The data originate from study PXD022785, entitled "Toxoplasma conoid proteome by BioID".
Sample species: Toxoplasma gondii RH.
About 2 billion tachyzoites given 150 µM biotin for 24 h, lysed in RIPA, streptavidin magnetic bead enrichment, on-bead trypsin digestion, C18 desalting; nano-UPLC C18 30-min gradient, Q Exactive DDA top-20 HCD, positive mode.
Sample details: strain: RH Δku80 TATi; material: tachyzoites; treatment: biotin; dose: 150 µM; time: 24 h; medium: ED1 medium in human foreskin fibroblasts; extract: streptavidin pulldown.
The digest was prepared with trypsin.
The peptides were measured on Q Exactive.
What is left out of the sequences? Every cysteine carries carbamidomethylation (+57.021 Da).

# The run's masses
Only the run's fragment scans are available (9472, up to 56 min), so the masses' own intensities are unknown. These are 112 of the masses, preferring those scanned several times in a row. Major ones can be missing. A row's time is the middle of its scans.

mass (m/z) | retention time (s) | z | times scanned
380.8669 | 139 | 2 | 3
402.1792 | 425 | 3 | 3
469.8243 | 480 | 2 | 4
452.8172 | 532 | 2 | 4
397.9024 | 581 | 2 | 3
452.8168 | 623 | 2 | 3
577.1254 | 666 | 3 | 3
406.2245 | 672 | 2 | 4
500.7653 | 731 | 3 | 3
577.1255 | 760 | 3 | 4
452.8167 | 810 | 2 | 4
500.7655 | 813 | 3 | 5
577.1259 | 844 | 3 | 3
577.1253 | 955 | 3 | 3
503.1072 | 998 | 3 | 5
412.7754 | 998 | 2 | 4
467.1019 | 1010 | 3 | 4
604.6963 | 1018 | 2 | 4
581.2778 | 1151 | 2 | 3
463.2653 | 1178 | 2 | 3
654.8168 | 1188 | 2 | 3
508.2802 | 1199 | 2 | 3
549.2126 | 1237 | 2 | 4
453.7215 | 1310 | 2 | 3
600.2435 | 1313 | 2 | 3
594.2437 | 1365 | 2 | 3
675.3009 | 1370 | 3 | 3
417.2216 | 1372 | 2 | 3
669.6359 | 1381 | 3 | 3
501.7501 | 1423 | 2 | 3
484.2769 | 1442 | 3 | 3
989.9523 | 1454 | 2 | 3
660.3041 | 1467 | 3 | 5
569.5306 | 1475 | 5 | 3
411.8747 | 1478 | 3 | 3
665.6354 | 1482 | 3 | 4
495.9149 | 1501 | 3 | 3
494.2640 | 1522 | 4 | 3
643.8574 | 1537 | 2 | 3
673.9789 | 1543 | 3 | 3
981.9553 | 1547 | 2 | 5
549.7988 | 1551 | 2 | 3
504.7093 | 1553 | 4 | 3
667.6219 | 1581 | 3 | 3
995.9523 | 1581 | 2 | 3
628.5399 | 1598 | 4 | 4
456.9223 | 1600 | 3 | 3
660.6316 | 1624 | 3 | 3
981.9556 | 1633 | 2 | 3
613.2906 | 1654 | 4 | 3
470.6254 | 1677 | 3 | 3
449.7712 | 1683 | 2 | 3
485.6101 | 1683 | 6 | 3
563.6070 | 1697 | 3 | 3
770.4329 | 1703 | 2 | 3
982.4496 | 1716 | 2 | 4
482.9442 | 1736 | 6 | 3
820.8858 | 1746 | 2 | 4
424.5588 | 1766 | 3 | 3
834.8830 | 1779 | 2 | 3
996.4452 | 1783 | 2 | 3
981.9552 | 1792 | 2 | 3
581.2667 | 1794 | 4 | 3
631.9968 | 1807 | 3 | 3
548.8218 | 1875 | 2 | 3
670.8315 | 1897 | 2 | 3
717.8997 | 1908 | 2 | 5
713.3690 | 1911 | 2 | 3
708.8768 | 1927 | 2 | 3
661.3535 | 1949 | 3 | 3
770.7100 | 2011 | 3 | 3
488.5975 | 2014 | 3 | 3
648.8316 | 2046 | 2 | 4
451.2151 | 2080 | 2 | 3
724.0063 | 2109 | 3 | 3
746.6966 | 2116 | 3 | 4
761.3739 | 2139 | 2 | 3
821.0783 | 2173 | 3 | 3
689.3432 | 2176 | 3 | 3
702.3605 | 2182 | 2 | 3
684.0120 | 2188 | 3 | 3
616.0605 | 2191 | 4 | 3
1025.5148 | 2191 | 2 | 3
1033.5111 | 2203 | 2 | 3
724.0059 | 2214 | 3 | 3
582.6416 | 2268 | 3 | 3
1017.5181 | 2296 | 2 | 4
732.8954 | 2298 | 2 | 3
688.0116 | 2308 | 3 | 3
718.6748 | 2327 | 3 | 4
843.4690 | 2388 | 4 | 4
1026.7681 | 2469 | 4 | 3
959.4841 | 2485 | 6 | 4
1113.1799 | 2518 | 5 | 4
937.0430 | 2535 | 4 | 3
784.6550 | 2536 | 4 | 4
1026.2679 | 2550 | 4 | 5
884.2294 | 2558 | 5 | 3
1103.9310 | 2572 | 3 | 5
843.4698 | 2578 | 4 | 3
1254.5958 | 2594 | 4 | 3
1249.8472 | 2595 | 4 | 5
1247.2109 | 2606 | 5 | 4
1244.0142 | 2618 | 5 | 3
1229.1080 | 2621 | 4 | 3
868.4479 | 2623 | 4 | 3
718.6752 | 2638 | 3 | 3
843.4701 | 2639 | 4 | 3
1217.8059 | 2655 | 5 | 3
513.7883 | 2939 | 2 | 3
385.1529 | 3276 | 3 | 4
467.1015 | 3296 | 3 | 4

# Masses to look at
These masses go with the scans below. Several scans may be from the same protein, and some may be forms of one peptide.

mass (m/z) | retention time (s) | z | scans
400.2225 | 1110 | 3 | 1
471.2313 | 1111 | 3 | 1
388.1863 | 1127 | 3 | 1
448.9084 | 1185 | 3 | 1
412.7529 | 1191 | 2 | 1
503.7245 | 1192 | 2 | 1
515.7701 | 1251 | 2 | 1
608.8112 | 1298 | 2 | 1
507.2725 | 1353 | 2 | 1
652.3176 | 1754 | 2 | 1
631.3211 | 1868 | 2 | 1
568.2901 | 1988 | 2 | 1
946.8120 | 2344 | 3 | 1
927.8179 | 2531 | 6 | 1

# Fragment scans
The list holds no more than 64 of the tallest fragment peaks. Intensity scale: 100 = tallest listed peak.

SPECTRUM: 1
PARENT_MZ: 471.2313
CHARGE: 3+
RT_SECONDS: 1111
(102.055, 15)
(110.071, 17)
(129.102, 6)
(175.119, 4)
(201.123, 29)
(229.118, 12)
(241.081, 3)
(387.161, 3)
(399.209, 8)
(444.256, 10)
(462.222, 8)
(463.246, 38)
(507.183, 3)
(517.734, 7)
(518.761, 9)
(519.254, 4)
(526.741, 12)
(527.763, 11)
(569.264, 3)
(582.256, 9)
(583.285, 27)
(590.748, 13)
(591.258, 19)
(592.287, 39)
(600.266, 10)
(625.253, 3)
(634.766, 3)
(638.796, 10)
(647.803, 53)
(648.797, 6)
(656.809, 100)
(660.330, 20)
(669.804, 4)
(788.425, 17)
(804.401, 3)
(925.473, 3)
Best hit: VEEEHKNREEL - 99%
Source protein: DnaK family protein (BN1205_067845, V4ZFG5)
What each peak is:
102.055,imm E
110.071,imm H
201.123,a2
229.118,b2
463.246,y7^2+
518.761,y8-H2O^2+
519.254,y8-NH3^2+
527.763,y8^2+
583.285,y9-H2O^2+
592.287,y9^2+
647.803,y10-H2O^2+
656.809,y10^2+
660.330,y5
788.425,y6

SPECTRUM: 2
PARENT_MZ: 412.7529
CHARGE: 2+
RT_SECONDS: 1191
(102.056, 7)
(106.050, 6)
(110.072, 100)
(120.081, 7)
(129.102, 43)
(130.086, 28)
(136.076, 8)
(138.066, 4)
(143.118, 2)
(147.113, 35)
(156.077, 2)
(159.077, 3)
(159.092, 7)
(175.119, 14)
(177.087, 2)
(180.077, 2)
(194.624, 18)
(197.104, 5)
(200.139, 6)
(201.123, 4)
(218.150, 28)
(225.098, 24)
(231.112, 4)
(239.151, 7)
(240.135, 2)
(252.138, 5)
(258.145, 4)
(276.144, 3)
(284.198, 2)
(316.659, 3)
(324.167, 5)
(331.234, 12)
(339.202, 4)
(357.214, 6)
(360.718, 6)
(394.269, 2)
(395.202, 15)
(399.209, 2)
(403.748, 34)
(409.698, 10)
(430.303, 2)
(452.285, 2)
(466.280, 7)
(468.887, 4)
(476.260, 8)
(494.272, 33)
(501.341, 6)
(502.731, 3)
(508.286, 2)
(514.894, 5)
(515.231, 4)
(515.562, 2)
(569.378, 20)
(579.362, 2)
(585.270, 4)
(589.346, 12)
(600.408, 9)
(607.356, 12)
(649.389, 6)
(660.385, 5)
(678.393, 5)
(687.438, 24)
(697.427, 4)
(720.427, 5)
Best hit: HSVAVLAK - 99%
Source protein: DnaK family protein (BN1205_067845, V4ZFG5)
What each peak is:
110.072,imm H
129.102,y1-H2O
130.086,y1-NH3
147.113,y1
197.104,a2
200.139,y2-H2O
201.123,y2-NH3
218.150,y2
225.098,b2
240.135,internal SVA-H2O
258.145,internal SVA
284.198,internal AVL
324.167,b3
331.234,y3
357.214,internal SVAV
395.202,b4
403.748,prec-H2O^2+
430.303,y4
466.280,a5
476.260,b5-H2O
494.272,b5
501.341,y5
579.362,a6
589.346,b6-H2O
600.408,y6
607.356,b6
660.385,b7-H2O
678.393,b7
687.438,y7

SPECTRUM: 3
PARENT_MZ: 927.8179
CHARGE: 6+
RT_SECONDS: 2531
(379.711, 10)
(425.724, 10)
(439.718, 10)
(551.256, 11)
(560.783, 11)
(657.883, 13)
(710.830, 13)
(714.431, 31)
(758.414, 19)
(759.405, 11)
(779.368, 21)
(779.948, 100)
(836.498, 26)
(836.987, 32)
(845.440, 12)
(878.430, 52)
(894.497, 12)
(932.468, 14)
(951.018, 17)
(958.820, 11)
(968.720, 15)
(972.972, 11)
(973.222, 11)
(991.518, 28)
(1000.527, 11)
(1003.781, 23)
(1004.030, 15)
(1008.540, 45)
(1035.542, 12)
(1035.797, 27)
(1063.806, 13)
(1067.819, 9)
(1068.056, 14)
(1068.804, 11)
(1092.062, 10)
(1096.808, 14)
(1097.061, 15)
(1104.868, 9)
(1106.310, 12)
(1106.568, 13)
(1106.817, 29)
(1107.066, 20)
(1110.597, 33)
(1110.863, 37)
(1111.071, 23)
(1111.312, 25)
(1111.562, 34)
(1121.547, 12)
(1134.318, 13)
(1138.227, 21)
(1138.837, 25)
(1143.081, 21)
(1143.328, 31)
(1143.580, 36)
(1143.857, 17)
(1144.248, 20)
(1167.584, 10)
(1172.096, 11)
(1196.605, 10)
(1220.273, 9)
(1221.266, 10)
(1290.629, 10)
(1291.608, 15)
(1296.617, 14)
Best hit: unknown

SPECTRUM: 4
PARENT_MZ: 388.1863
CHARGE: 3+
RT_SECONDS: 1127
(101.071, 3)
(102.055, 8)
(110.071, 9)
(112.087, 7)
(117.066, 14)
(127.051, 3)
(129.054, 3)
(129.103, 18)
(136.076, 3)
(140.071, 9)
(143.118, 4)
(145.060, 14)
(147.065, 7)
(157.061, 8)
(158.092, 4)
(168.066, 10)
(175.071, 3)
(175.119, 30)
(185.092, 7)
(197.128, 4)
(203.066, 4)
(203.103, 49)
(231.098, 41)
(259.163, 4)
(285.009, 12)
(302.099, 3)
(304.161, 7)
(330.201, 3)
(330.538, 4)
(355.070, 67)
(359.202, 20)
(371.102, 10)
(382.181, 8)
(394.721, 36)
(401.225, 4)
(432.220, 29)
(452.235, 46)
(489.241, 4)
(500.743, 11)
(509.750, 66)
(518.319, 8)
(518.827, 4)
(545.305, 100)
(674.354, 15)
Best hit: GSDDAAEVSRR - 99%
Source protein: Rhoptry protein 4 (ROP4, Q5Y808)
What each peak is:
102.055,imm E
112.087,imm R-NH3
117.066,a2
127.051,b2-H2O
145.060,b2
158.092,y1-NH3
175.119,y1
259.163,y4^2+
302.099,internal DDA
359.202,y6^2+
382.181,prec-H2O^3+
394.721,y7^2+
401.225,y3-NH3
452.235,y8^2+
500.743,y9-H2O^2+
509.750,y9^2+

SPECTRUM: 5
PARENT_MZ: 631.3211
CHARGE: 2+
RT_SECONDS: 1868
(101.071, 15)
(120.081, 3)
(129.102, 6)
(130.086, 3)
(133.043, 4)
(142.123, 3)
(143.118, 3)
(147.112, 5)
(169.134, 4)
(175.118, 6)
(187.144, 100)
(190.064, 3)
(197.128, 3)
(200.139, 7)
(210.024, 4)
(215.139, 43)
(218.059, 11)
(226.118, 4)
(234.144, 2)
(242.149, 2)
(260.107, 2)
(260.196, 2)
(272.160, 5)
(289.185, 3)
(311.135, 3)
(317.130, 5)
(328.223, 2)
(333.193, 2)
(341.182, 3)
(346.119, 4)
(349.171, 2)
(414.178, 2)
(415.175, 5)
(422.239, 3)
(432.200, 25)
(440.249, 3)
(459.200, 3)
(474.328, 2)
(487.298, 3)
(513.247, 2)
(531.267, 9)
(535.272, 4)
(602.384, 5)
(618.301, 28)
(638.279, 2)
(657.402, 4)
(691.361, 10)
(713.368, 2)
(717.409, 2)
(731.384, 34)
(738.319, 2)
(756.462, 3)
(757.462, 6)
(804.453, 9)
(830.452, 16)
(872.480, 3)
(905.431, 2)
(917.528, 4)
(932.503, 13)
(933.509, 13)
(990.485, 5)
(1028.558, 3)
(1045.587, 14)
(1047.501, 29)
Best hit: TLGCVISVPCR - 99%
Source protein: DnaK family protein (BN1205_067845, V4ZFG5)
What each peak is:
133.043,imm C(cam)
175.118,y1
187.144,a2
190.064,internal GC-CO
197.128,b2-H2O
215.139,b2
218.059,internal GC
260.107,internal CV
272.160,b3
414.178,b4-H2O
415.175,y3-NH3
432.200,y3
513.247,b5-H2O
618.301,y5
713.368,b7-H2O
830.452,b8
990.485,y8
1047.501,y9

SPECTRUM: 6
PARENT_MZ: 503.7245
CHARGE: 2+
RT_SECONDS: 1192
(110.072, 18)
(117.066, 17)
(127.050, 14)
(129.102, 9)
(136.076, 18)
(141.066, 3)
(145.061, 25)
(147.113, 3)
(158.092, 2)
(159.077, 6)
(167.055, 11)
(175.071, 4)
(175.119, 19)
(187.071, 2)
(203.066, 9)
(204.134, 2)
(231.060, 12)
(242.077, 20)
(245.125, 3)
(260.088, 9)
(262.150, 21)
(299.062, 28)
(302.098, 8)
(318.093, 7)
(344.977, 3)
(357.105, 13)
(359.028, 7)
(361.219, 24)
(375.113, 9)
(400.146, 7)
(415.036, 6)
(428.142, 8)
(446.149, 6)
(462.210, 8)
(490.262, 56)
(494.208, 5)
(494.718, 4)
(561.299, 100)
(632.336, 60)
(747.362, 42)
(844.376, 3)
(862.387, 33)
Best hit: GSDDAAEVSR - 99%
Source protein: Rhoptry protein 4 (ROP4, Q5Y808)
What each peak is:
117.066,a2
127.050,b2-H2O
145.061,b2
158.092,y1-NH3
159.077,internal DA-CO
175.071,internal SD-CO
175.119,y1
187.071,internal DA
203.066,internal SD
231.060,internal DD
242.077,b3-H2O
245.125,y2-NH3
260.088,b3
262.150,y2
302.098,internal DDA
318.093,internal SDD
357.105,b4-H2O
361.219,y3
375.113,b4
428.142,b5-H2O
446.149,b5
490.262,y4
494.718,prec-H2O^2+
561.299,y5
632.336,y6
747.362,y7
844.376,y8-H2O
862.387,y8

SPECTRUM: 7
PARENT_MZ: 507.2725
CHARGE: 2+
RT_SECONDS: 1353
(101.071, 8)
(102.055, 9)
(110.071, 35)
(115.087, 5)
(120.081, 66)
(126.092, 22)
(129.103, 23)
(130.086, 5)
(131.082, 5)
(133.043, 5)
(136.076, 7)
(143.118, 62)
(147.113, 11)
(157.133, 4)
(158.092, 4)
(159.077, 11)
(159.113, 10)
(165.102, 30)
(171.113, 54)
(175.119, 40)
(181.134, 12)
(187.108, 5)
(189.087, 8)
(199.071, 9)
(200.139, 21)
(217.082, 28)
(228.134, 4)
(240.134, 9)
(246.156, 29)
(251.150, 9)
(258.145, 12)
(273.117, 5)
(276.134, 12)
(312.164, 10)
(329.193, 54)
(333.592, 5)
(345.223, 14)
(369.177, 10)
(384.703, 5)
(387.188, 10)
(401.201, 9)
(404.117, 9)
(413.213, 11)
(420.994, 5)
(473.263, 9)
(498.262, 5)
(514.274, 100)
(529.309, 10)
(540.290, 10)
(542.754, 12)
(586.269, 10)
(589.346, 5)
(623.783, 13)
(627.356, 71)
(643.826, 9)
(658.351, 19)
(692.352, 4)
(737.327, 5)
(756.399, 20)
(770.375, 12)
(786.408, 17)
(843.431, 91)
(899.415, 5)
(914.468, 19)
Best hit: VASELGQPGR - 99%
Source protein: Rhoptry protein 4 (ROP4, Q5Y808)
What each peak is:
101.071,imm Q
102.055,imm E
131.082,internal AS-CO
143.118,a2
158.092,y1-NH3
159.077,internal AS
171.113,b2
175.119,y1
189.087,internal SE-CO
199.071,internal SE-H2O
217.082,internal SE
240.134,b3-H2O
258.145,b3
312.164,y3-NH3
329.193,y3
369.177,b4-H2O
387.188,b4
401.201,internal ASEL
413.213,y8-H2O^2+
498.262,prec-H2O^2+
514.274,y5
627.356,y6
756.399,y7
843.431,y8
914.468,y9

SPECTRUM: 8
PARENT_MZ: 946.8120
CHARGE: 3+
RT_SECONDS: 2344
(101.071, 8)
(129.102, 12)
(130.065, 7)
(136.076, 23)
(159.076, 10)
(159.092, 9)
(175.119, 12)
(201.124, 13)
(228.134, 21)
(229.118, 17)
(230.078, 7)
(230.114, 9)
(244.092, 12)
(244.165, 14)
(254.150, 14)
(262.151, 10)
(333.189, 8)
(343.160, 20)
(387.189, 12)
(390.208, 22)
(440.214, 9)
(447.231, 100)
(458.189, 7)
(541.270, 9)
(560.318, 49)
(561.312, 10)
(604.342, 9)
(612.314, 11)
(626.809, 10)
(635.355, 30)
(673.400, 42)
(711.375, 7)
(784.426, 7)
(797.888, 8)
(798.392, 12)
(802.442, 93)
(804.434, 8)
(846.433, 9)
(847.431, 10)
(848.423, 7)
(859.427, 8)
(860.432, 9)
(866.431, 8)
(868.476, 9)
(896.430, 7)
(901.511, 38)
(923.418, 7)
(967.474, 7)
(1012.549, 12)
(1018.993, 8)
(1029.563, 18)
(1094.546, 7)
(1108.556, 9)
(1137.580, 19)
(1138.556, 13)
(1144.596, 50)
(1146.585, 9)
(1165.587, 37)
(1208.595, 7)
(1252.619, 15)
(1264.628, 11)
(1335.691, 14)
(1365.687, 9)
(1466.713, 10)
Best hit: ASLDATLSHAGLDLNDVDQVELLGGASR at M+1 - 85%; else ASLDATLSHAGLDLN[Deamidated]DVDQVELLGGASR - 5%
Source protein: DnaK family protein (BN1205_067845, V4ZFG5)
What each peak is, taking the likeliest candidate:
101.071,imm Q
159.076,b2
175.119,y1
201.124,internal SL
228.134,internal LN
229.118,internal LD
230.078,internal ND
244.092,internal DQ
244.165,a3
254.150,b3-H2O
262.151,y2
333.189,y3
343.160,internal DLN
387.189,b4
390.208,y4
440.214,b5-H2O
447.231,y5
458.189,internal DLND
541.270,b6-H2O
560.318,y6
626.809,b13^2+
673.400,y7
784.426,y8-H2O
797.888,b16^2+
798.392,b16^2+ 13C
802.442,y8
847.431,b17^2+
896.430,b9
901.511,y9
967.474,b10
1012.549,y10-NH3
1029.563,y10
1137.580,b12
1144.596,y11
1252.619,b13
1365.687,b14

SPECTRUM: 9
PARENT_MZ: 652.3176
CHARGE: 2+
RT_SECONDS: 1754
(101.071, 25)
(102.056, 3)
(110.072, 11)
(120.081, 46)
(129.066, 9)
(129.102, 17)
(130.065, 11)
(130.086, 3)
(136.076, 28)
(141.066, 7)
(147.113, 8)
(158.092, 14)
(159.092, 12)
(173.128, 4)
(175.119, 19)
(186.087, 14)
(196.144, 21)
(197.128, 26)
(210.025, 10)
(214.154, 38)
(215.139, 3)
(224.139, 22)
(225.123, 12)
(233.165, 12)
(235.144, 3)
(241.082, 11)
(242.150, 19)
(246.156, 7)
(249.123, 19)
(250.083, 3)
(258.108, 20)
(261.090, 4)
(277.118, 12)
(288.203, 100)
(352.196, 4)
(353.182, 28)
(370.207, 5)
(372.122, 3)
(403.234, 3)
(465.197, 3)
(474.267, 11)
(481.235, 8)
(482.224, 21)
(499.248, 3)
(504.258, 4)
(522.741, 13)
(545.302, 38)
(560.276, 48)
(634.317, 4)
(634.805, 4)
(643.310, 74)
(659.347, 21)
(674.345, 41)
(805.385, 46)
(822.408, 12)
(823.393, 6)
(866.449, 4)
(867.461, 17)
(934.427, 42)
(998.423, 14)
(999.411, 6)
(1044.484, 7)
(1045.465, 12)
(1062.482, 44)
Best hit: QLQEMEAADLR - 99%
Source protein: DnaK family protein (BN1205_067845, V4ZFG5)
What each peak is:
101.071,a1
102.056,imm E
158.092,y1-NH3
175.119,y1
214.154,a2
224.139,b2-H2O
225.123,b2-NH3
242.150,b2
258.108,internal QE
261.090,internal EM
288.203,y2
352.196,b3-H2O
353.182,b3-NH3
370.207,b3
403.234,y3
474.267,y4
481.235,b4-H2O
482.224,b4-NH3
499.248,b4
522.741,y9-H2O^2+
545.302,y5
643.310,prec-H2O^2+
674.345,y6
805.385,y7
934.427,y8
998.423,b9-H2O
999.411,b9-NH3
1044.484,y9-H2O
1045.465,y9-NH3
1062.482,y9

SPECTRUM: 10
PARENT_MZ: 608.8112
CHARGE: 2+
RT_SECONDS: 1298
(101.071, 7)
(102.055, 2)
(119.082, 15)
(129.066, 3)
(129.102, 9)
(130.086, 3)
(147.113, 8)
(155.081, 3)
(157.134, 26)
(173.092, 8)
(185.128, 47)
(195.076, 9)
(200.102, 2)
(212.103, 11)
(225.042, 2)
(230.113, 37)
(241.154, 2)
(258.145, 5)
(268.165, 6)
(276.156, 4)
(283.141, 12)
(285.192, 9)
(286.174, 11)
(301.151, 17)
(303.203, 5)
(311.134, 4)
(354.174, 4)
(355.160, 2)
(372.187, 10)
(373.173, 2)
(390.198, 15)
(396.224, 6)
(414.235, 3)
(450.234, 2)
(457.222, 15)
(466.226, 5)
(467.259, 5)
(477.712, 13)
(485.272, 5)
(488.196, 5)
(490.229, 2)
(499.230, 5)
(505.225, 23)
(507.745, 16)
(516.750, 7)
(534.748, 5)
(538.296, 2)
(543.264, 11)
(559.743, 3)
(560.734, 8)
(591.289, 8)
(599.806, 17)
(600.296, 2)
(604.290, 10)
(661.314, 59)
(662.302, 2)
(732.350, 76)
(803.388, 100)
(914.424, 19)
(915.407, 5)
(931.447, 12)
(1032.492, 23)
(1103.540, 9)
Best hit: LATQAAGVDNEK - 99%
Source protein: DnaK family protein (BN1205_067845, V4ZFG5)
What each peak is:
101.071,imm Q
102.055,imm E
129.066,internal AG
129.102,y1-H2O
130.086,y1-NH3
147.113,y1
155.081,internal AT-H2O
157.134,a2
173.092,internal AT
185.128,b2
200.102,internal QA
212.103,internal TQ-H2O
230.113,internal TQ
258.145,y2-H2O
268.165,b3-H2O
276.156,y2
283.141,internal ATQ-H2O
286.174,b3
301.151,internal ATQ
372.187,y3-H2O
373.173,y3-NH3
390.198,y3
396.224,b4-H2O
414.235,b4
457.222,y9-H2O^2+
466.226,y9^2+
467.259,b5-H2O
485.272,b5
488.196,y4-NH3
505.225,y4
507.745,y10-H2O^2+
516.750,y10^2+
538.296,b6-H2O
543.264,y11-H2O^2+
599.806,prec-H2O^2+
600.296,prec-NH3^2+
604.290,y5
661.314,y6
732.350,y7
803.388,y8
914.424,y9-NH3
931.447,y9
1032.492,y10
1103.540,y11

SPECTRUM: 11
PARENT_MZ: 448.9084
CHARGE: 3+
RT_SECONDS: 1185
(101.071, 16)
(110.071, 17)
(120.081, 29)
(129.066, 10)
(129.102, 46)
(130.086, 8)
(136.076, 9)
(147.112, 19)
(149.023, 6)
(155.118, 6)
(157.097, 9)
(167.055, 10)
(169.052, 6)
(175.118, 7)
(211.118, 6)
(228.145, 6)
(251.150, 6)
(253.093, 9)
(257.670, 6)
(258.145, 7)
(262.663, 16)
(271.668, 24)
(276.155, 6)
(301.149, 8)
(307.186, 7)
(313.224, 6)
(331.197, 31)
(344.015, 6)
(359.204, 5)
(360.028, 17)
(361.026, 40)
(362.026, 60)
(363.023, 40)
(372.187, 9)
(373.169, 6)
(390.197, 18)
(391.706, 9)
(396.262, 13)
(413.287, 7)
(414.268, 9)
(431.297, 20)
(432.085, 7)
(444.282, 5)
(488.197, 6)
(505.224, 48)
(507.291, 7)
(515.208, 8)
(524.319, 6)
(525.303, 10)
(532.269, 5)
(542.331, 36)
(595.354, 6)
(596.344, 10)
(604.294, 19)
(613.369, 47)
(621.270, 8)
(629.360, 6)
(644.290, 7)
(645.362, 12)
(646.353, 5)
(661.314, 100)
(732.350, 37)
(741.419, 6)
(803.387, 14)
Relative to scan 10, the neutral mass is about 128.10 Da heavier. The peaks in common include that scan's y1, y2, y3, y4, y5, y6, y7 and y8. Moved by the same mass: that scan's b2 to 313.224 (b3 here), b3 to 414.268 (b4 here), b4 to 542.331 (b5 here), b5 to 613.369 (b6 here).
Best hit: KLATQAAGVDNEK - 99%
Source protein: DnaK family protein (BN1205_067845, V4ZFG5)
What each peak is:
101.071,imm Q
129.066,internal AG
129.102,y1-H2O
130.086,y1-NH3
147.112,y1
157.097,internal GV
258.145,y2-H2O
262.663,b5-H2O^2+
271.668,b5^2+
276.155,y2
301.149,internal ATQ
307.186,b6^2+
313.224,b3
372.187,y3-H2O
373.169,y3-NH3
390.197,y3
396.262,b4-H2O
414.268,b4
488.197,y4-NH3
505.224,y4
524.319,b5-H2O
525.303,b5-NH3
542.331,b5
595.354,b6-H2O
596.344,b6-NH3
604.294,y5
613.369,b6
644.290,y6-NH3
661.314,y6
732.350,y7
741.419,b8
803.387,y8

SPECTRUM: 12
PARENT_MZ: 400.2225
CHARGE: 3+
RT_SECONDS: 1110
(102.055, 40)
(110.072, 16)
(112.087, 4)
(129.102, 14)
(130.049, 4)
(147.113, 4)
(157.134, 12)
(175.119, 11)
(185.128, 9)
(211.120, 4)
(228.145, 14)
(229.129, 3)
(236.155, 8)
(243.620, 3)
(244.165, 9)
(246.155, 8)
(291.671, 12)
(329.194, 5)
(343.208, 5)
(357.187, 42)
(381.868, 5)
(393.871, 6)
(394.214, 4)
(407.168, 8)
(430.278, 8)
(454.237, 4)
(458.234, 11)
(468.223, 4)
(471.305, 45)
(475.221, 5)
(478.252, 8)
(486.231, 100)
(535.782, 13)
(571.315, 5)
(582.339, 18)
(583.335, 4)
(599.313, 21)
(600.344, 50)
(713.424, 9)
Best hit: RAEELEARPK - 99%
Source protein: DnaK family protein (BN1205_067845, V4ZFG5)
What each peak is:
102.055,imm E
112.087,imm R-NH3
129.102,y1-H2O
147.113,y1
211.120,b2-NH3
228.145,b2
236.155,y4^2+
243.620,b4^2+
244.165,y2
291.671,y5-H2O^2+
329.194,a3
357.187,b3
454.237,internal EARP
458.234,a4
468.223,b4-H2O
471.305,y4
478.252,b8^2+
486.231,b4
571.315,a5
582.339,y5-H2O
599.313,b5
600.344,y5
713.424,y6

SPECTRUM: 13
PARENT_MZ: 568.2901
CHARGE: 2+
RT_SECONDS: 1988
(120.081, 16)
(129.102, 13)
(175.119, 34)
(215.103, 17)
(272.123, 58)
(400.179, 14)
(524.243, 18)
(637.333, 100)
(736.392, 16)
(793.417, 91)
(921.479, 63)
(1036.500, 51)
Best hit: VDGAGVLSFDR - 99%
Source protein: DnaK family protein (BN1205_067845, V4ZFG5)
What each peak is:
120.081,imm F
175.119,y1
215.103,b2
272.123,b3
400.179,b5
524.243,y4
637.333,y5
736.392,y6
793.417,y7
921.479,y9
1036.500,y10

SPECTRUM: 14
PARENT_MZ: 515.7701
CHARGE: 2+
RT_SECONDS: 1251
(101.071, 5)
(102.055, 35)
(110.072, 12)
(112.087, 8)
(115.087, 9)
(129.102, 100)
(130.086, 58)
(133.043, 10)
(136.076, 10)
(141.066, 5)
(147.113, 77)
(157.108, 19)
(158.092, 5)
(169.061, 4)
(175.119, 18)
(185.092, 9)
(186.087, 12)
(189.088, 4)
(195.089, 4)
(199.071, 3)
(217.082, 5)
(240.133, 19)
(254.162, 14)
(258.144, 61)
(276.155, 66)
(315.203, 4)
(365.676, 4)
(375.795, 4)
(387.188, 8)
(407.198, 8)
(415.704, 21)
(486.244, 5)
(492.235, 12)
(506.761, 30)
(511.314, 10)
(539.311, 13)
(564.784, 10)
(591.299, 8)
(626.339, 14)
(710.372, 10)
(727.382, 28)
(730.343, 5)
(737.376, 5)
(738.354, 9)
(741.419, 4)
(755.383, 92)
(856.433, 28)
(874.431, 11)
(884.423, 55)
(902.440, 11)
Best hit: RPWVSEEK - 99%
Source protein: DnaK family protein (BN1205_067845, V4ZFG5)
What each peak is:
102.055,imm E
112.087,imm R-NH3
129.102,y1-H2O
130.086,y1-NH3
147.113,y1
189.088,internal SE-CO
199.071,internal SE-H2O
217.082,internal SE
254.162,b2
258.144,y2-H2O
276.155,y2
387.188,y3-H2O
492.235,y4
506.761,prec-H2O^2+
511.314,a4
539.311,b4
591.299,y5
626.339,b5
737.376,b6-H2O
738.354,b6-NH3
755.383,b6
856.433,a7
874.431,y7
884.423,b7

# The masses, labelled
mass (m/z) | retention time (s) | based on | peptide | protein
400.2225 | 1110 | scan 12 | RAEELEARPK | DnaK family protein (V4ZFG5)
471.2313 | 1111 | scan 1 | VEEEHKNREEL | DnaK family protein (V4ZFG5)
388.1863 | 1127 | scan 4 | GSDDAAEVSRR | ROP4
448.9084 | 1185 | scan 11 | KLATQAAGVDNEK | DnaK family protein (V4ZFG5)
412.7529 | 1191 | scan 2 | HSVAVLAK | DnaK family protein (V4ZFG5)
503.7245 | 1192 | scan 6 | GSDDAAEVSR | ROP4
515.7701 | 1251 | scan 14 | RPWVSEEK | DnaK family protein (V4ZFG5)
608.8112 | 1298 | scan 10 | LATQAAGVDNEK | DnaK family protein (V4ZFG5)
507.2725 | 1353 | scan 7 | VASELGQPGR | ROP4
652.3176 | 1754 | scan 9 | QLQEMEAADLR | DnaK family protein (V4ZFG5)
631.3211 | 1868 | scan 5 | TLGCVISVPCR | DnaK family protein (V4ZFG5)
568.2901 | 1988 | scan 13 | VDGAGVLSFDR | DnaK family protein (V4ZFG5)
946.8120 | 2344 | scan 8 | ASLDATLSHAGLDLNDVDQVELLGGASR at M+1 | DnaK family protein (V4ZFG5)
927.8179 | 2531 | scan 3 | unknown | -

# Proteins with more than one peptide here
- Scans 1, 2, 5, 8, 9, 10, 11, 12, 13 and 14: 10 peptides of DnaK family protein (BN1205_067845, V4ZFG5). These scans cover residues 179-186, 206-229, 408-435, 607-617, 693-703, 782-791, 814-821 and 945-955 of its 955 residues.
- Scans 4, 6 and 7: 3 peptides of Rhoptry protein 4 (ROP4, Q5Y808). These scans cover residues 127-137 and 248-257 of its 578 residues.